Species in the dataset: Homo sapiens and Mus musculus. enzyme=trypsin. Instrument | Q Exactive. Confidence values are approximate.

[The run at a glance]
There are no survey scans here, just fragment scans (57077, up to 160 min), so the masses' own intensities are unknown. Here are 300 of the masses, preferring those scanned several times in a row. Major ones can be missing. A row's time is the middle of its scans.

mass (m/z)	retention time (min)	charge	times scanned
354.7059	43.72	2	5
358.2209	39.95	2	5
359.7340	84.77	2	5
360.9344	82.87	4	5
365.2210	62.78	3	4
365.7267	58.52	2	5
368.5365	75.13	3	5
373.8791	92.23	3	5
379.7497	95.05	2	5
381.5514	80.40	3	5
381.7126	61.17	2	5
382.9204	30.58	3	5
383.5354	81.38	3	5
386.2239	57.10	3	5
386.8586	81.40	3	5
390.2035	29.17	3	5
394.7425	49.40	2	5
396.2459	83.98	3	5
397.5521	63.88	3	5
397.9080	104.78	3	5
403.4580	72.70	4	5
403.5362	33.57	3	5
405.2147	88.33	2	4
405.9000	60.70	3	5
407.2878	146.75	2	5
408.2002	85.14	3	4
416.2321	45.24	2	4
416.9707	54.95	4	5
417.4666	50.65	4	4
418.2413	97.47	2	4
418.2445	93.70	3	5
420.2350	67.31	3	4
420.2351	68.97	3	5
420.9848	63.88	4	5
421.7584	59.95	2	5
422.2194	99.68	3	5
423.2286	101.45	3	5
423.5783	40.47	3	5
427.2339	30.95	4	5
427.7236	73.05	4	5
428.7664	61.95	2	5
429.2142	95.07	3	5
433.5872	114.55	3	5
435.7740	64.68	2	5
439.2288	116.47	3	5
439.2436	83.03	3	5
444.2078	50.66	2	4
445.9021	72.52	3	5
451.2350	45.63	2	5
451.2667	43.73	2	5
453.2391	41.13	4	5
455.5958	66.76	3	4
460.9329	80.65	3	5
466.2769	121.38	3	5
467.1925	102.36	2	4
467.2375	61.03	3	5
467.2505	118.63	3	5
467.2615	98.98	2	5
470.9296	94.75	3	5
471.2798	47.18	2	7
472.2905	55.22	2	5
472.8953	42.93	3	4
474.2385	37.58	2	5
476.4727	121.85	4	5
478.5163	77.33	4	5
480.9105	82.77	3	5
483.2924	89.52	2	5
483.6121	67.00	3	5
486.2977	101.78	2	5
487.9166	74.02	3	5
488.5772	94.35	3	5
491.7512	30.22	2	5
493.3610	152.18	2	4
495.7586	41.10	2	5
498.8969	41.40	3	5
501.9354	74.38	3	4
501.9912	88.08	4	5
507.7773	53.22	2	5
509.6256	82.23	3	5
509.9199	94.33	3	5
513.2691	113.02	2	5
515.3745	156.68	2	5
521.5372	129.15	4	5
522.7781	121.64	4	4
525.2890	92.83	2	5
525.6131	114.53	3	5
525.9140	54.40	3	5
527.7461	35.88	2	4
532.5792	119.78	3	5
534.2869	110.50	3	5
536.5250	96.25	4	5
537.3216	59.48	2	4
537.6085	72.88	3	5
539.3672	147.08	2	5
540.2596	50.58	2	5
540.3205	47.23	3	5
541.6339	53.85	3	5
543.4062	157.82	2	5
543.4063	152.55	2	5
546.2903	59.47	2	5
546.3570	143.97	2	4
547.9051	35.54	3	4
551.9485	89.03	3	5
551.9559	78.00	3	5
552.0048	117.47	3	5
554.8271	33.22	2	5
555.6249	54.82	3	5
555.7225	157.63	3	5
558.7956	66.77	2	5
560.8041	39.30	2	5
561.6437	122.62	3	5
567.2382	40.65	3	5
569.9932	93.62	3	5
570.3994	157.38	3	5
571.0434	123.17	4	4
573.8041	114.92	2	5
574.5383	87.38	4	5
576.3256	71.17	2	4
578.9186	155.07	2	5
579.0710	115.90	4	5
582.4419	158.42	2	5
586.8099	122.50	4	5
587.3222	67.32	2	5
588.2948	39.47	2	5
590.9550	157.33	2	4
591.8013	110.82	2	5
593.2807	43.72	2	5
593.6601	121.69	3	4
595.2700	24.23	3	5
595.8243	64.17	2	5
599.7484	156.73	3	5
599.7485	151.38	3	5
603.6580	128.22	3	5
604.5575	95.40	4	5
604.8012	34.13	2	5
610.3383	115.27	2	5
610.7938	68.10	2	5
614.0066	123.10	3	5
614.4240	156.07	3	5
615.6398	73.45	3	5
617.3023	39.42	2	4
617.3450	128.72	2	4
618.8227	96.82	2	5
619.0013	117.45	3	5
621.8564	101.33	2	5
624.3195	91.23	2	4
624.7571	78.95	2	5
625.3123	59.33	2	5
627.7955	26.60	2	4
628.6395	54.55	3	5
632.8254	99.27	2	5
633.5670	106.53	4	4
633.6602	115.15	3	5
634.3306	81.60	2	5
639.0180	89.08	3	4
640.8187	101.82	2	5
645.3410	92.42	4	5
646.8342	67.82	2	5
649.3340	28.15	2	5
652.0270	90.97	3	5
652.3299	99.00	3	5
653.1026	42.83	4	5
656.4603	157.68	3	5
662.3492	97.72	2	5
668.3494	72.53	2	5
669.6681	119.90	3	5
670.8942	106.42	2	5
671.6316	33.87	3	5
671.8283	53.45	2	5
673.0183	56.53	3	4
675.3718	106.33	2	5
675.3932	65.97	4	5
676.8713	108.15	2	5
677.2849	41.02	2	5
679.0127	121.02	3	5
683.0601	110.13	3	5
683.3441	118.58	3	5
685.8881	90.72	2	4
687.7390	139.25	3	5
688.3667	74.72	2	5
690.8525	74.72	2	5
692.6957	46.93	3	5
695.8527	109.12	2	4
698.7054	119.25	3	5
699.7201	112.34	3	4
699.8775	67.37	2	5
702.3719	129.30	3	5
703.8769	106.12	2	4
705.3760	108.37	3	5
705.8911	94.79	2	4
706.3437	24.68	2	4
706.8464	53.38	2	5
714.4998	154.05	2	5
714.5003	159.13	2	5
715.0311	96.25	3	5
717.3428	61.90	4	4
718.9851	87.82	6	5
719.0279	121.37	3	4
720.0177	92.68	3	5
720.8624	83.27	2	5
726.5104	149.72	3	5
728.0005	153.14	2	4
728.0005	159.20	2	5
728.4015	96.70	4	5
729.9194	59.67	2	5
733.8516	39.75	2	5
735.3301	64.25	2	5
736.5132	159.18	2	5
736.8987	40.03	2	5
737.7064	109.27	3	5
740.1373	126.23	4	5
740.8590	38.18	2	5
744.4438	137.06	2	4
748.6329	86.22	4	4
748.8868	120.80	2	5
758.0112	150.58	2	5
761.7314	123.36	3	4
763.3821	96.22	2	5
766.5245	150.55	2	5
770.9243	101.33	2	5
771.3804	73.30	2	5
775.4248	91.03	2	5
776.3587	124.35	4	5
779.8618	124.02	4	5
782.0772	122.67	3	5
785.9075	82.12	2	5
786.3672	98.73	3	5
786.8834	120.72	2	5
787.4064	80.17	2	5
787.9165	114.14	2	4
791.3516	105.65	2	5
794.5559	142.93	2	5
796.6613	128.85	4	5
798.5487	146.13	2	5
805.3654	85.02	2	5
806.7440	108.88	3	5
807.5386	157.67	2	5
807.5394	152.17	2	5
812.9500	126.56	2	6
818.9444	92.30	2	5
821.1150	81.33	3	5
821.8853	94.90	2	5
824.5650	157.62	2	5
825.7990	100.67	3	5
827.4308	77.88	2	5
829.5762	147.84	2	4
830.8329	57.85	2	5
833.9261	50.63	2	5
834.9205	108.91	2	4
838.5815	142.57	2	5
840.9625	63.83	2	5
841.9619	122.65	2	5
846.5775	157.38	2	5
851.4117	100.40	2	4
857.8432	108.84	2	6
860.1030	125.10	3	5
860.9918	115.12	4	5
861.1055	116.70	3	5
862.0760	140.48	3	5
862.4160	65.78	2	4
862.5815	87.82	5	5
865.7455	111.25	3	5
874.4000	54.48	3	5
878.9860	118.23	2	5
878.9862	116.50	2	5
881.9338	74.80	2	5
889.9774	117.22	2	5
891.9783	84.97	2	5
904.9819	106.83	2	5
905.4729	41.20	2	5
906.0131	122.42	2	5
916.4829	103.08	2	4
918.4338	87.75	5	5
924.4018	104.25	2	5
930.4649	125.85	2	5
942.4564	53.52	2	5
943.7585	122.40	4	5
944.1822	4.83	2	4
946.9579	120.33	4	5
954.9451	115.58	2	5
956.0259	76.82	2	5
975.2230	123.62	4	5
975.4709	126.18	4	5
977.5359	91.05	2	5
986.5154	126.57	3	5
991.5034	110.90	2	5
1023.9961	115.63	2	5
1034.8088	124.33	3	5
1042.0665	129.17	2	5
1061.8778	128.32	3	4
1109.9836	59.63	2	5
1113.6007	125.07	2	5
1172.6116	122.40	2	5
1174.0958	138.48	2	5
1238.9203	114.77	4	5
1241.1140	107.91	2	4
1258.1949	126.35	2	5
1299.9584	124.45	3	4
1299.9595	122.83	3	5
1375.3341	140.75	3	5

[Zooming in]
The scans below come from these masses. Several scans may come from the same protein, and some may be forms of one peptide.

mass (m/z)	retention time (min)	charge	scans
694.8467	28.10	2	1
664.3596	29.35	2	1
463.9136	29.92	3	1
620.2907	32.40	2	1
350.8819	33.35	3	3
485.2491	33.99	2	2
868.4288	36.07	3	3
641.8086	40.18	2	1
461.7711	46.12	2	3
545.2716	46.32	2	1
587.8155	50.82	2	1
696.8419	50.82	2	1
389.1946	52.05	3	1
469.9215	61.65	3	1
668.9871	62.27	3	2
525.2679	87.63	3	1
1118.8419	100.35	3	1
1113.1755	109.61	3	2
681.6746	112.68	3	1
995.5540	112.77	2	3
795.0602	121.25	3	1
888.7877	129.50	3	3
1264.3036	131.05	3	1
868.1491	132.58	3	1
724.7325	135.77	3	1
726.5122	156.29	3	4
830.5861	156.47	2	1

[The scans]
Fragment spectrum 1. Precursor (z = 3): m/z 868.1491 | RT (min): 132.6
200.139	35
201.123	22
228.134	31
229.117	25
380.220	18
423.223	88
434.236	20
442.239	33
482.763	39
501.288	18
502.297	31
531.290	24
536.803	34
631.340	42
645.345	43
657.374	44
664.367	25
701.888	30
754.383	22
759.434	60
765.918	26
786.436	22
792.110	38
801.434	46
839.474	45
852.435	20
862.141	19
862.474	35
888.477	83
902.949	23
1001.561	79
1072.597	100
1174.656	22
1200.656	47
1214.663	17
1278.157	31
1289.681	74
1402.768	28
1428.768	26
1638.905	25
Suggested sequence: VEGRPGASLPPLDLQALEKELVDR 99%
Peak assignments: {"y4": 502.297, "y5": 631.340, "y6": 759.434, "y6²⁺": 380.220, "y7": 888.477, "y8": 1001.561, "y8²⁺": 501.288, "y9": 1072.597, "y9²⁺": 536.803, "y10": 1200.656, "y11²⁺": 657.374, "y12": 1428.768, "y14": 1638.905, "y22³⁺": 792.110, "b2": 229.117, "b4": 442.239, "b8": 754.383, "b9²⁺": 434.236, "b10²⁺": 482.763, "b11²⁺": 531.290, "b12": 1174.656, "b13": 1289.681, "b13²⁺": 645.345, "b14": 1402.768, "b14²⁺": 701.888, "b15²⁺": 765.918, "b16²⁺": 801.434, "b23²⁺": 1214.663, "a2": 201.123, "prec-H2O³⁺": 862.141, "prec-NH3³⁺": 862.474, "internal-PPLD": 423.223, "internal-PPLDLQ": 664.367}

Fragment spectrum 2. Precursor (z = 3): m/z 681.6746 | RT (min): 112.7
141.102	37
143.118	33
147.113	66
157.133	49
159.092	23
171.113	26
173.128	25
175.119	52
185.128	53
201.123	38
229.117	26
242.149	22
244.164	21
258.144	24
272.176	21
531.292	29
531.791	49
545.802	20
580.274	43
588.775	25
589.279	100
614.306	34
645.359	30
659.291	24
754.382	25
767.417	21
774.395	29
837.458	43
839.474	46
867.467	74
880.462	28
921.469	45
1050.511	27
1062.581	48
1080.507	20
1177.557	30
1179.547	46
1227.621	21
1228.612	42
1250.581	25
Suggested sequence: VEGRPGASLPPLDLQALEK and an iron(III) ion in place of three protons (+52.911 Da), position not fixed by the fragments 40%
Peak assignments: {"y1": 147.113, "y10²⁺": 588.775, "b2": 229.117, "b8": 754.382, "b9": 867.467, "b11²⁺": 531.292, "a2": 201.123, "a3": 258.144, "a9": 839.474}

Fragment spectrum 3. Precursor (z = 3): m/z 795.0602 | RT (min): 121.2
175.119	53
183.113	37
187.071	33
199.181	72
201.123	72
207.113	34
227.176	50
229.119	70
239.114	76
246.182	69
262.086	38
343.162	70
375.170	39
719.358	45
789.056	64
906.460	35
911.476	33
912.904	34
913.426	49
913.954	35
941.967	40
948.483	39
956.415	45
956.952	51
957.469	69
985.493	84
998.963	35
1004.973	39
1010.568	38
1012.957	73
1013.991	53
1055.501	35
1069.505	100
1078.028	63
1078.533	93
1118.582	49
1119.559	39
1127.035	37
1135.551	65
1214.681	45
Suggested sequence: LDNASAFQGAVISPHYDSLLVK with a calcium ion in place of two protons (+37.947 Da); the site is not settled 40%
Peak assignments: {"y2": 246.182, "y16²⁺": 906.460, "y17²⁺": 941.967, "y18²⁺": 985.493, "y20²⁺": 1078.028, "y21²⁺": 1135.551, "b2": 229.119, "b3": 343.162, "b17²⁺": 912.904, "b18²⁺": 956.415, "b19²⁺": 1012.957, "b20²⁺": 1069.505, "y21-NH3²⁺": 1127.035, "a2": 201.123, "prec-H2O³⁺": 789.056, "internal-LL-CO": 199.181, "internal-LL": 227.176, "y20²⁺+i": 1078.533}

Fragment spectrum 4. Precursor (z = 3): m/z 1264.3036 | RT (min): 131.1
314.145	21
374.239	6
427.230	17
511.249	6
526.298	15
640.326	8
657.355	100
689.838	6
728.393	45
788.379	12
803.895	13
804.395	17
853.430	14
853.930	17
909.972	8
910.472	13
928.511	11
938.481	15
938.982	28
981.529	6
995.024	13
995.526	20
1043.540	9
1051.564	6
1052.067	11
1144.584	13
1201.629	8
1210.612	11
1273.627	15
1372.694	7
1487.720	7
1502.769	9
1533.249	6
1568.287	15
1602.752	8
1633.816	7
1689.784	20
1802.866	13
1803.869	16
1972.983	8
Suggested sequence: GQQLVMMPNKHNVEVLGILSDDVETDTVAPGENLK 99%
Peak assignments: {"y3": 374.239, "y6": 657.355, "y7": 728.393, "y9": 928.511, "y10": 1043.540, "y11": 1144.584, "y12": 1273.627, "y13": 1372.694, "y14": 1487.720, "y15": 1602.752, "y16": 1689.784, "y17": 1802.866, "y19": 1972.983, "b3": 314.145, "b4": 427.230, "b5": 526.298, "b7": 788.379, "b12²⁺": 689.838, "b14²⁺": 803.895, "b15²⁺": 853.430, "b16²⁺": 909.972, "b17²⁺": 938.481, "b18²⁺": 995.024, "b19²⁺": 1051.564, "y6-NH3": 640.326, "internal-PGENL": 511.249, "b14²⁺+i": 804.395, "b15²⁺+i": 853.930, "b16²⁺+i": 910.472, "b17²⁺+i": 938.982, "b18²⁺+i": 995.526, "b19²⁺+i": 1052.067, "y17+i": 1803.869}

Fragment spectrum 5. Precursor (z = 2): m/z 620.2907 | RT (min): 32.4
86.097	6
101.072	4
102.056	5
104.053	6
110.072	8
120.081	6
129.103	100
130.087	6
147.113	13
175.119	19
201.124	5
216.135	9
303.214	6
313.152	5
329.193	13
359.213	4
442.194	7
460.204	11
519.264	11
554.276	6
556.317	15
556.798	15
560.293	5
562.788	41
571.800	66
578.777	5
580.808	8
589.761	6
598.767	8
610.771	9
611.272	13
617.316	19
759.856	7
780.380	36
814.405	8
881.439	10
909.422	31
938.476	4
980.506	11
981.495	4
Suggested sequence: DSKEYGHTFR 99%
Peak assignments: {"y1": 175.119, "y4": 560.293, "y5": 617.316, "y6": 780.380, "y7": 909.422, "y8²⁺": 519.264, "b4": 460.204, "b3-H2O": 313.152, "b4-H2O": 442.194, "E immonium": 102.056, "H immonium": 110.072, "F immonium": 120.081}

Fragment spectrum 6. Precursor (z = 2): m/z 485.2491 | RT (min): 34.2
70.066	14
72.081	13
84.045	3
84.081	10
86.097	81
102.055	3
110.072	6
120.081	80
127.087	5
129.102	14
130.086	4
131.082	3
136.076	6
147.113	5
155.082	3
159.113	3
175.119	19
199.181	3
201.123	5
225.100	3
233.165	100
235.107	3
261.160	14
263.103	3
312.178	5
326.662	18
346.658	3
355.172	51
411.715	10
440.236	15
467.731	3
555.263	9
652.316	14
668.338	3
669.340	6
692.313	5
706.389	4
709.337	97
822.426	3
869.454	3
Suggested sequence: FIGPDQHR 99%
Peak assignments: {"y1": 175.119, "y2": 312.178, "y3": 440.236, "y4": 555.263, "y5": 652.316, "y5²⁺": 326.662, "y6": 709.337, "y6²⁺": 355.172, "y7": 822.426, "y7²⁺": 411.715, "b2": 261.160, "y6-NH3": 692.313, "y6-NH3²⁺": 346.658, "a2": 233.165, "internal-GP-CO": 127.087, "internal-GP": 155.082, "P immonium": 70.066, "Q-NH3 immonium": 84.045, "L/I immonium": 86.097, "H immonium": 110.072, "F immonium": 120.081}

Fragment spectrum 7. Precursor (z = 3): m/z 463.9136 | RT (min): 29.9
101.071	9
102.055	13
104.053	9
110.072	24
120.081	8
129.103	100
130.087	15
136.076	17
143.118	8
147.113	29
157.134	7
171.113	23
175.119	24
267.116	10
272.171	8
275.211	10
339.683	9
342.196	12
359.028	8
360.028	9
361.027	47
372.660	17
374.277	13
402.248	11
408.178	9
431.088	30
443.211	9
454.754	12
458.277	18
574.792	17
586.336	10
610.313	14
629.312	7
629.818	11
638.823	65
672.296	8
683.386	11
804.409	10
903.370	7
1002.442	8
Suggested sequence: LGASEKDAEDVKK 99%
Peak assignments: {"y1": 147.113, "y2": 275.211, "y3": 374.277, "y7": 804.409, "y10²⁺": 574.792, "y11²⁺": 610.313, "y12²⁺": 638.823, "b2": 171.113, "y1-H2O": 129.103, "y1-NH3": 130.087, "y12-H2O²⁺": 629.818, "a2": 143.118, "E immonium": 102.055}

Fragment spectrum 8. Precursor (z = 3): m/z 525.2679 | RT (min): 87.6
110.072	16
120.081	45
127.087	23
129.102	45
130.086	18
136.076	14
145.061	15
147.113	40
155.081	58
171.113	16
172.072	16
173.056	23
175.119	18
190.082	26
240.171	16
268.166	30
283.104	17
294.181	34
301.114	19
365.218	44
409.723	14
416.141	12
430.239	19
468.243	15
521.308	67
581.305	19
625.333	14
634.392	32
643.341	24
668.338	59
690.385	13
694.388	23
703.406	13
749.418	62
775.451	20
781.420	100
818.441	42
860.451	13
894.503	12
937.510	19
Suggested sequence: not identified
Some peaks fit a peptide that may have been co-isolated: GPILSFASTR/2 at m/z 524.79, with b2 155.081, y1 175.119, b3 268.166, y5 581.305, y6 668.338, y7 781.420, y8 894.503

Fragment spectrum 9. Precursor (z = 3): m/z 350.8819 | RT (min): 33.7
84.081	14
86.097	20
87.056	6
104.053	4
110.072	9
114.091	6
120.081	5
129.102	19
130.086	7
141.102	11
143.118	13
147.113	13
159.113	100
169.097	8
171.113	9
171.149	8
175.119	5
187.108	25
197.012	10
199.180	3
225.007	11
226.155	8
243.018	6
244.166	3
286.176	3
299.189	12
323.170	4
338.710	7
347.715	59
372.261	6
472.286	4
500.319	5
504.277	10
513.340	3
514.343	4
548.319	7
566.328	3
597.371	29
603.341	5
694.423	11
Suggested sequence: SVVAPPGAPKK 99%
Peak assignments: {"y1": 147.113, "y3": 372.261, "y5": 500.319, "y6": 597.371, "y6²⁺": 299.189, "y7": 694.423, "y7²⁺": 347.715, "b2": 187.108, "b3": 286.176, "y1-H2O": 129.102, "y1-NH3": 130.086, "b2-H2O": 169.097, "a2": 159.113, "internal-VA-CO": 143.118, "internal-VA": 171.113, "internal-PK": 226.155, "internal-APPG": 323.170, "internal-PPGAPK": 548.319, "K-NH3 immonium": 84.081}

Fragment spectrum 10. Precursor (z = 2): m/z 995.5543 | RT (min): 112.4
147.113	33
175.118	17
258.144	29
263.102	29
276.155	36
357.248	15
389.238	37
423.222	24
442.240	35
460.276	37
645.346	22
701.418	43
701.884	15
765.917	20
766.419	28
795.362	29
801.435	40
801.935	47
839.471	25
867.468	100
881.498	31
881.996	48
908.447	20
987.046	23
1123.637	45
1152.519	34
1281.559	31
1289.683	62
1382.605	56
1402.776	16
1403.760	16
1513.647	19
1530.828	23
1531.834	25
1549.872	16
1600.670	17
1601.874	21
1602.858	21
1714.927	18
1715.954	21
Against scan 1, the neutral mass is about 612.33 Da lighter. The peaks in common include that scan's b4, b13, b13²⁺, b14, b14²⁺, b15²⁺ and b16²⁺. Shifted by that mass: scan 1's y8 to 389.238 (y3 here), y9 to 460.276 (y4 here).
Suggested sequence: VEGRPGASLPPLDLQALEK 99%
Peak assignments: {"y1": 147.113, "y2": 276.155, "y3": 389.238, "y4": 460.276, "y6": 701.418, "y10": 1123.637, "y17²⁺": 881.498, "b4": 442.240, "b9": 867.468, "b13": 1289.683, "b13²⁺": 645.346, "b14": 1402.776, "b14²⁺": 701.884, "b15": 1530.828, "b15²⁺": 765.917, "b16": 1601.874, "b16²⁺": 801.435, "y15-NH3": 1531.834, "y15-NH3²⁺": 766.419, "a3": 258.144, "a9": 839.471, "prec-NH3²⁺": 987.046, "internal-PPLD": 423.222, "b16²⁺+i": 801.935, "y17²⁺+i": 881.996}

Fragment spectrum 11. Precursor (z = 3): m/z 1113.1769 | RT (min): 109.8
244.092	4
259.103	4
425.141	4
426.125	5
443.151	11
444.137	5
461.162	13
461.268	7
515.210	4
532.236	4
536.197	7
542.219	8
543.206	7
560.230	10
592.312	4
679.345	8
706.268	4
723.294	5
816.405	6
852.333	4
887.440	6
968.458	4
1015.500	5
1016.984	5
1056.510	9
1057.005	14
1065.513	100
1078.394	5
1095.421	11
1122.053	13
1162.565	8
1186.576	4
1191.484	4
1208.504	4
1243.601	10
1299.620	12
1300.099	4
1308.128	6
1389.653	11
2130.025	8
Suggested sequence: SGNSDVYENEIPGGQYTNLHFQAHSMGLGSK 99%
Peak assignments: {"y5": 461.268, "y6": 592.312, "y7": 679.345, "y8": 816.405, "y9": 887.440, "y10": 1015.500, "y11": 1162.565, "y12": 1299.620, "y19²⁺": 1016.984, "y20": 2130.025, "y20²⁺": 1065.513, "y21²⁺": 1122.053, "y22²⁺": 1186.576, "y23²⁺": 1243.601, "y24²⁺": 1308.128, "y25²⁺": 1389.653, "b3": 259.103, "b5": 461.162, "b6": 560.230, "b7": 723.294, "b8": 852.333, "b10": 1095.421, "b11": 1208.504, "y20-H2O²⁺": 1056.510, "y20-NH3²⁺": 1057.005, "b5-H2O": 443.151, "b5-NH3": 444.137, "b6-H2O": 542.219, "b6-NH3": 543.206, "b7-NH3": 706.268, "b10-NH3": 1078.394, "b11-NH3": 1191.484, "a6": 532.236, "internal-EN": 244.092, "internal-YENE": 536.197}

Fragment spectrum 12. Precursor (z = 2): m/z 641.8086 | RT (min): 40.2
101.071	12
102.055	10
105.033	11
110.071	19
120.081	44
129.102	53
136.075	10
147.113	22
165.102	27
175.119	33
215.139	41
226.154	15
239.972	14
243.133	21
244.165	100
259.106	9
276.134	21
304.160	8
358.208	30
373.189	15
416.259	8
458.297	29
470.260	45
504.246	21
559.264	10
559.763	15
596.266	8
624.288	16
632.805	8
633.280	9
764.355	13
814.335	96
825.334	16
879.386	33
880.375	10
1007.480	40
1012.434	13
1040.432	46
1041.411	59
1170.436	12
Suggested sequence: FQKDTEMVER 99%
Peak assignments: {"y1": 175.119, "y2": 304.160, "y6": 764.355, "y7": 879.386, "y8": 1007.480, "y8²⁺": 504.246, "b2": 276.134, "b7": 880.375, "y9-H2O²⁺": 559.264, "y9-NH3²⁺": 559.763, "b2-NH3": 259.106, "prec-H2O²⁺": 632.805, "Q immonium": 101.071, "E immonium": 102.055, "F immonium": 120.081}

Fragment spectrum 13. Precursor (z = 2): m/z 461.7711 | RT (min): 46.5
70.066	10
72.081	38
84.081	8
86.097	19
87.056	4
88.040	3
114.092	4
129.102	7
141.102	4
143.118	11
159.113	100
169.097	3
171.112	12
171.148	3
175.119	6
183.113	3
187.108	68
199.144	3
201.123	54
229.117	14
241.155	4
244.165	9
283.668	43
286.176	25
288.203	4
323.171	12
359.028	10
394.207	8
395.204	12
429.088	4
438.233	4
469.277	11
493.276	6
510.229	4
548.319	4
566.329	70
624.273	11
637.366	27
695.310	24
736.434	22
Against scan 9, the neutral mass is about 128.10 Da lighter. Recurring here: scan 9's b2 and b3. Moved by the same mass, divided by the ion's charge: that scan's y3 to 244.165 (y2 here), y6 to 469.277 (y5 here), y7 to 566.329 (y6 here), y7²⁺ to 283.668 (y6²⁺ here).
Suggested sequence: SVVAPPGAPK 99%
Peak assignments: {"y2": 244.165, "y5": 469.277, "y6": 566.329, "y6²⁺": 283.668, "y7": 637.366, "y8": 736.434, "b2": 187.108, "b3": 286.176, "y1-H2O": 129.102, "b2-H2O": 169.097, "a2": 159.113, "internal-VA-CO": 143.118, "internal-VA": 171.112, "internal-VV-CO": 171.148, "internal-VV": 199.144, "internal-APPG": 323.171, "P immonium": 70.066, "V immonium": 72.081, "K-NH3 immonium": 84.081}

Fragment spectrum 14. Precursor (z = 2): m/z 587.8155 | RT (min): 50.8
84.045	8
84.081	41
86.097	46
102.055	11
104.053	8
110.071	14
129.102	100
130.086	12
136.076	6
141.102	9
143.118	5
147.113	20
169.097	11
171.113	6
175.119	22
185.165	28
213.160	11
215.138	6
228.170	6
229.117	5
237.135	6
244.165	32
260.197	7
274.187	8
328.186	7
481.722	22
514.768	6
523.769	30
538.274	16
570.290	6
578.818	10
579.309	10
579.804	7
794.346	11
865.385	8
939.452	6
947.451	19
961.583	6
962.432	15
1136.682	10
Suggested sequence: KVIQTDEWR 70%; alternatively VKGDMDVSVPK 10%
Peak assignments (top candidate): {"y1": 175.119, "y7": 947.451, "y8²⁺": 523.769, "b2": 228.170, "y8-H2O²⁺": 514.768, "prec-H2O²⁺": 578.818, "prec-NH3²⁺": 579.309, "E-H2O immonium": 84.045, "K-NH3 immonium": 84.081, "L/I immonium": 86.097, "E immonium": 102.055}

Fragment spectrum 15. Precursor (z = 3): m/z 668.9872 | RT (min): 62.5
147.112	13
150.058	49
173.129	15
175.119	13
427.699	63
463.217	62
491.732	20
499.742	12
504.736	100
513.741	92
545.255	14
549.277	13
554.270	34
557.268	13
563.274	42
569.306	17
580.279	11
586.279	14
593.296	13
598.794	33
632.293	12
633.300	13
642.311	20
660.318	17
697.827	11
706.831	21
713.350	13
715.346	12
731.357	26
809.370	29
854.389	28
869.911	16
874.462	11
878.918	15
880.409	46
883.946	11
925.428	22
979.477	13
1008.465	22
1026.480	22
Suggested sequence: HYRGPAGDATVASEKESVM 99%
Peak assignments: {"y1": 150.058, "y5": 593.296, "y7": 809.370, "y8": 880.409, "y9": 979.477, "y14²⁺": 697.827, "b8": 854.389, "b8²⁺": 427.699, "b9": 925.428, "b9²⁺": 463.217, "b10": 1026.480, "b10²⁺": 513.741, "b11²⁺": 563.274, "b12²⁺": 598.794, "b13²⁺": 642.311, "b14²⁺": 706.831, "b17²⁺": 878.918, "b10-H2O": 1008.465, "b10-H2O²⁺": 504.736, "b11-H2O²⁺": 554.270, "b13-H2O²⁺": 633.300, "b17-H2O²⁺": 869.911}

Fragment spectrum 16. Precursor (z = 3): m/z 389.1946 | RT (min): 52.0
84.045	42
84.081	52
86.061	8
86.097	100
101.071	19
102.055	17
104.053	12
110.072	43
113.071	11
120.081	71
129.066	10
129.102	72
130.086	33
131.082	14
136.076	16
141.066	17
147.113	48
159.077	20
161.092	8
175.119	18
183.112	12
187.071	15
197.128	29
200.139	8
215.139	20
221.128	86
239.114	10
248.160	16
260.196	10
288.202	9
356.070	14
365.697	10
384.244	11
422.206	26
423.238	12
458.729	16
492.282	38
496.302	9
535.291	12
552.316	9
Suggested sequence: unknown

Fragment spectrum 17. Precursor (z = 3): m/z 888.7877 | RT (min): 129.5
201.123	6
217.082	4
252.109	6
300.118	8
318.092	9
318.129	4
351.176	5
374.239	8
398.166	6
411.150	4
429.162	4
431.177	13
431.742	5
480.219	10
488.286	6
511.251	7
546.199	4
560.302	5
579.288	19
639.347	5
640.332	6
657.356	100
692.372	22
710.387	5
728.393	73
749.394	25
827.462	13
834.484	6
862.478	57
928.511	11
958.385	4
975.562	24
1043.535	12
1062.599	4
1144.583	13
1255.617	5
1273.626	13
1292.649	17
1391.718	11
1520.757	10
Against scan 4, the neutral mass is about 1126.55 Da lighter. Shared peaks include that scan's y3, y6, y7, y9, y10, y11 and y12. Shifted by that mass, divided by the ion's charge: scan 4's b18²⁺ to 431.742 (b8²⁺ here), b19²⁺ to 488.286 (b9²⁺ here).
Suggested sequence: HNVEVLGILSDDVETDTVAPGENLK 99%
Peak assignments: {"y3": 374.239, "y5": 560.302, "y6": 657.356, "y7": 728.393, "y8": 827.462, "y9": 928.511, "y10": 1043.535, "y11": 1144.583, "y12": 1273.626, "b2": 252.109, "b3": 351.176, "b4": 480.219, "b5": 579.288, "b6": 692.372, "b7": 749.394, "b8": 862.478, "b8²⁺": 431.742, "b9": 975.562, "b9²⁺": 488.286, "b10": 1062.599, "b12": 1292.649, "b13": 1391.718, "b14": 1520.757, "y6-H2O": 639.347, "y6-NH3": 640.332, "y7-H2O": 710.387, "y12-H2O": 1255.617, "a8": 834.484, "internal-LS": 201.123, "internal-TD": 217.082, "internal-TDT-H2O": 300.118, "internal-SDD": 318.092, "internal-TDT": 318.129, "internal-PGEN": 398.166, "internal-LSDD": 431.177, "internal-PGENL": 511.251}

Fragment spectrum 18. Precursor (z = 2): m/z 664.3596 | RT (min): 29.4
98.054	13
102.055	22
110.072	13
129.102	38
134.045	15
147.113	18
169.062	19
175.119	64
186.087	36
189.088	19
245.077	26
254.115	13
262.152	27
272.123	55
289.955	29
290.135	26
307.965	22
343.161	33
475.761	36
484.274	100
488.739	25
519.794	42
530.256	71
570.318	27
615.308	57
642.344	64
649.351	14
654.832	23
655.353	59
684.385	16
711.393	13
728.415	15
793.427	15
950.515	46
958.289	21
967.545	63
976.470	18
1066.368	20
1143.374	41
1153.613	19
Suggested sequence: TSTAPAASPNVRR 90%
Peak assignments: {"y1": 175.119, "y6": 728.415, "y9": 967.545, "y9²⁺": 484.274, "y10²⁺": 519.794, "y11²⁺": 570.318, "b2": 189.088, "b3": 290.135, "b12": 1153.613, "y6-NH3": 711.393, "y9-NH3": 950.515, "y9-NH3²⁺": 475.761, "b3-H2O": 272.123, "b4-H2O": 343.161, "prec-H2O²⁺": 655.353}

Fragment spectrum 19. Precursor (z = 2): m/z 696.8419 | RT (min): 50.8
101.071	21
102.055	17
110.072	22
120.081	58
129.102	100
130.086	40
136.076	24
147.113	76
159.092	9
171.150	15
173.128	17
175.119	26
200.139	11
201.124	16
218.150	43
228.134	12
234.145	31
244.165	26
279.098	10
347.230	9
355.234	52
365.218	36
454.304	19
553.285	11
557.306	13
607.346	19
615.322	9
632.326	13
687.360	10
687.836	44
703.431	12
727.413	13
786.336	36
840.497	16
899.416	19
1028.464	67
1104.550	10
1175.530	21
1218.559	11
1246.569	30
Suggested sequence: EREQQDLEFAK 99%
Peak assignments: {"y1": 147.113, "y2": 218.150, "y3": 365.218, "y5": 607.346, "y10²⁺": 632.326, "b6": 786.336, "b7": 899.416, "b8": 1028.464, "b9": 1175.530, "b10": 1246.569, "y1-H2O": 129.102, "y1-NH3": 130.086, "y2-H2O": 200.139, "y2-NH3": 201.124, "a1": 102.055, "prec-H2O²⁺": 687.836, "Q immonium": 101.071, "F immonium": 120.081}

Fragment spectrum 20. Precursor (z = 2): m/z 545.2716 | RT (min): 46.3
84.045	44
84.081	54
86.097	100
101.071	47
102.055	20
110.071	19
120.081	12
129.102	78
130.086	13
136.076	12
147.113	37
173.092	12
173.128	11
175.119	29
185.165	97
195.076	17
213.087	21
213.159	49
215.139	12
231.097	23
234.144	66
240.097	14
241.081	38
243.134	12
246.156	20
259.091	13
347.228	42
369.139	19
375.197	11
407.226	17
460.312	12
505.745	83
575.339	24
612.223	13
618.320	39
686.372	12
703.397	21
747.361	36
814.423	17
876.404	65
Suggested sequence: EEQQDILSK 90%
Peak assignments: {"y1": 147.113, "y2": 234.144, "y3": 347.228, "y4": 460.312, "y5": 575.339, "y6": 703.397, "b2": 259.091, "y1-H2O": 129.102, "y1-NH3": 130.086, "y6-NH3": 686.372, "y7-NH3": 814.423, "y7-H2O²⁺": 407.226, "b2-H2O": 241.081, "b3-H2O": 369.139, "b5-H2O": 612.223, "a1": 102.055, "a2": 231.097, "E-H2O immonium": 84.045, "K-NH3 immonium": 84.081, "L/I immonium": 86.097, "Q immonium": 101.071}
Further peaks fit a co-eluting peptide: VLEEGSVEAR/2 at m/z 544.78, with y1 175.119, b2 213.159, y2 246.156, y3 375.197, y6 618.320, y7 747.361, y8 876.404

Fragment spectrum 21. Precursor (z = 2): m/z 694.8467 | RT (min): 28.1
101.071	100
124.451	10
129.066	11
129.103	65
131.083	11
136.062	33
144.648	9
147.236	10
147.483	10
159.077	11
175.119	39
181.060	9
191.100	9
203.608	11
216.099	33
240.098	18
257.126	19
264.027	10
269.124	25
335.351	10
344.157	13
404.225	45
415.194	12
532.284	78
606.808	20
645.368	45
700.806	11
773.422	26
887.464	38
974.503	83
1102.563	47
Suggested sequence: ASQQSNQIQTQR 99%
Peak assignments: {"y1": 175.119, "y3": 404.225, "y4": 532.284, "y5": 645.368, "y6": 773.422, "y7": 887.464, "y8": 974.503, "y9": 1102.563, "b2": 159.077, "b4": 415.194, "y10-H2O²⁺": 606.808, "b3-H2O": 269.124, "a2": 131.083, "internal-SQ": 216.099, "internal-QQ": 257.126, "internal-SQQ": 344.157, "Q immonium": 101.071}

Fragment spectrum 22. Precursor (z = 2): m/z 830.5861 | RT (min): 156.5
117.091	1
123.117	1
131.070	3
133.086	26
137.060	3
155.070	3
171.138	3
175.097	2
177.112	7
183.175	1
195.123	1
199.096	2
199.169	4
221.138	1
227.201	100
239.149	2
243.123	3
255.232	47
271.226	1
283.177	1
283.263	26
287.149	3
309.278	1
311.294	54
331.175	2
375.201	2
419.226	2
Suggested sequence: no peptide assigned

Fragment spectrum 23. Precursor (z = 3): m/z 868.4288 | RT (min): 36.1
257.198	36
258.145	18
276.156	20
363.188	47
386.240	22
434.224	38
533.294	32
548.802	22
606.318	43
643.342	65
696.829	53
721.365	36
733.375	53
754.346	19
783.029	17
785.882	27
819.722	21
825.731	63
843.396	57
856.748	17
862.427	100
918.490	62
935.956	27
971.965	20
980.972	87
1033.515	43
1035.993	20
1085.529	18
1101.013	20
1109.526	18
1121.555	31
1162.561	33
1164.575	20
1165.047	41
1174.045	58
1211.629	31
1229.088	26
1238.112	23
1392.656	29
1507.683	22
Suggested sequence: KYQQKLEQEENPGNDNTQLAQK 60%
Peak assignments: {"y15²⁺": 843.396, "y21²⁺": 1238.112, "y21³⁺": 825.731, "b7": 918.490, "b20²⁺": 1165.047, "b21²⁺": 1229.088, "y2-NH3": 258.145, "prec-H2O³⁺": 862.427}

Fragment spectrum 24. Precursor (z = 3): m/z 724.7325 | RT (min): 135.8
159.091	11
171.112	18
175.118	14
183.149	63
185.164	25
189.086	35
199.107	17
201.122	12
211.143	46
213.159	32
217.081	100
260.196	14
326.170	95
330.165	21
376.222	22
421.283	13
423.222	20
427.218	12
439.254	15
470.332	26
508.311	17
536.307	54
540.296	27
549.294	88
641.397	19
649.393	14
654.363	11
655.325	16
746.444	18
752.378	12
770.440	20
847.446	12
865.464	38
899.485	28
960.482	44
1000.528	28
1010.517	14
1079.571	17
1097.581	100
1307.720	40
Suggested sequence: none found

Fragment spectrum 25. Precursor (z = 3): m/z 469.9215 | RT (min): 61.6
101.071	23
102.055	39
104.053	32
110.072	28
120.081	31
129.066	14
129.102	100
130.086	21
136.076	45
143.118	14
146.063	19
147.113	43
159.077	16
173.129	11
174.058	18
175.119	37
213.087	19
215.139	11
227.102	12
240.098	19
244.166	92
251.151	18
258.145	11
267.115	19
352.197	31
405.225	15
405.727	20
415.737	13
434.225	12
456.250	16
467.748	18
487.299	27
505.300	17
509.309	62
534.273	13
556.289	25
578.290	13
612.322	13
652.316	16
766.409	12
Suggested sequence: HLTPEPDIVASTK 90%
Peak assignments: {"y1": 147.113, "y5": 505.300, "y8²⁺": 415.737, "b2": 251.151, "b3": 352.197, "b5": 578.290, "y1-H2O": 129.102, "y1-NH3": 130.086, "E immonium": 102.055, "H immonium": 110.072}

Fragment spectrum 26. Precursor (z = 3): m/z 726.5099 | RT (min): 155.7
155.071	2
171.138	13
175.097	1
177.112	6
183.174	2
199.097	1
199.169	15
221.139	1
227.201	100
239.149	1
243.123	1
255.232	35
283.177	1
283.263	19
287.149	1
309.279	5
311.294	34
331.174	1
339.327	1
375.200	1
Suggested sequence: unassigned

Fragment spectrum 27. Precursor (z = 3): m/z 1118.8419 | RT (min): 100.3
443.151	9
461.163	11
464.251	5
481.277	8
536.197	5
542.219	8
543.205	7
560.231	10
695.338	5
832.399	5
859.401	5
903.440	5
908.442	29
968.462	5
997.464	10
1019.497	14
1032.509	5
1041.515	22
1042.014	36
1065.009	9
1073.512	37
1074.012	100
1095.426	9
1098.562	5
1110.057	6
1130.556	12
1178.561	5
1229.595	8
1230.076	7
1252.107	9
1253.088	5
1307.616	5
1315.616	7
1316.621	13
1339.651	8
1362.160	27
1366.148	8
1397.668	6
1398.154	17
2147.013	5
Against scan 11, the neutral mass is about 16.99 Da heavier. Shared peaks include that scan's b5, b6 and b10. Shifted by that mass, divided by the ion's charge: scan 11's y20 to 2147.013, y20²⁺ to 1074.012, y21²⁺ to 1130.556, y23²⁺ to 1252.107, y24²⁺ to 1316.621.
Suggested sequence: SGNSDVYENEIPGGQYTN(+0.98)LHFQAHSM(+15.99)GLGSK 70%; alternatively SGNSDVYENEIPGGQ(+0.98)YTNLHFQAHSM(+15.99)GLGSK 15%
Peak assignments (top candidate): {"y7": 695.338, "y8": 832.399, "y9": 903.440, "y11": 1178.561, "y12": 1315.616, "y17²⁺": 968.462, "y20": 2147.013, "y20²⁺": 1074.012, "y21²⁺": 1130.556, "y23²⁺": 1252.107, "y24²⁺": 1316.621, "y25²⁺": 1398.154, "b5": 461.163, "b6": 560.231, "b10": 1095.426, "y20-CH4SO²⁺": 1042.014, "y20-H2O²⁺": 1065.009, "y24-H2O²⁺": 1307.616, "y25-CH4SO²⁺": 1366.148, "b5-H2O": 443.151, "b6-H2O": 542.219, "b6-NH3": 543.205}

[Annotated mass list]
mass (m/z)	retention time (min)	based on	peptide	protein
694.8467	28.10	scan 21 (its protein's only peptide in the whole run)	ASQQSNQIQTQR	CTDSPL2 (rests on one peptide)
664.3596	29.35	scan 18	TSTAPAASPNVRR	PC
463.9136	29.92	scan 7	LGASEKDAEDVKK	PKN2
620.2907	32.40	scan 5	DSKEYGHTFR	PTCD3
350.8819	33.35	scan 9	SVVAPPGAPKK	GSPT1
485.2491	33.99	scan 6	FIGPDQHR	PTCD3
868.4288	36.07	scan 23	KYQQKLEQEENPGNDNTQLAQK (uncertain)	-
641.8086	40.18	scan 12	FQKDTEMVER	DOCK7
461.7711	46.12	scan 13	SVVAPPGAPK	GSPT1
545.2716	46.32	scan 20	EEQQDILSK	GAK
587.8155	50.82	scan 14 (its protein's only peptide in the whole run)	KVIQTDEWR (uncertain)	MTR, if the peptide is right (rests on one peptide)
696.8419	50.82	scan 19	EREQQDLEFAK	PSMD3
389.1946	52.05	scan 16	no label	-
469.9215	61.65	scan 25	HLTPEPDIVASTK	WDR44
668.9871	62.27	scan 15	HYRGPAGDATVASEKESVM	SLC1A5
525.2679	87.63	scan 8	no label	-
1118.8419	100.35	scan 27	SGNSDVYENEIPGGQYTN(+0.98)LHFQAHSM(+15.99)GLGSK (site uncertain)	PC
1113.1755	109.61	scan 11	SGNSDVYENEIPGGQYTNLHFQAHSMGLGSK	PC
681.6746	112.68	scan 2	VEGRPGASLPPLDLQALEK with an iron(III) ion in place of three protons (+52.911 Da); the site is not settled (only a guess)	PC, if the peptide is right
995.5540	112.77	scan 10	VEGRPGASLPPLDLQALEK	PC
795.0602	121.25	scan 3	LDNASAFQGAVISPHYDSLLVK with a calcium ion in place of two protons (+37.947 Da) (unlocalised) (only a guess)	PC, if the peptide is right
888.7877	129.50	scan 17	HNVEVLGILSDDVETDTVAPGENLK	GSPT1
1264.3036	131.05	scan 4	GQQLVMMPNKHNVEVLGILSDDVETDTVAPGENLK	GSPT1
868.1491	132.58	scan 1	VEGRPGASLPPLDLQALEKELVDR	PC
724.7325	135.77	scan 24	no label	-
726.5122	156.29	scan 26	no label	-
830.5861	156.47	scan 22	no label	-

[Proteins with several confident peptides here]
- Scans 1, 10, 11, 18 and 27: 4 peptides of Pyruvate carboxylase, mitochondrial (PC, P11498). These scans cover residues 19-31, 856-886 and 974-997 of its 1178 residues. Scans 2 and 3 may belong here too.
- Scans 4, 9, 13 and 17: 4 peptides of Eukaryotic peptide chain release factor GTP-binding subunit ERF3A (GSPT1, P15170). These scans cover residues 62-72 and 329-363 of its 499 residues.
- Scans 5 and 6: 2 peptides of Small ribosomal subunit protein mS39 (PTCD3, Q96EY7). These scans cover residues 447-454 and 515-524 of its 689 residues.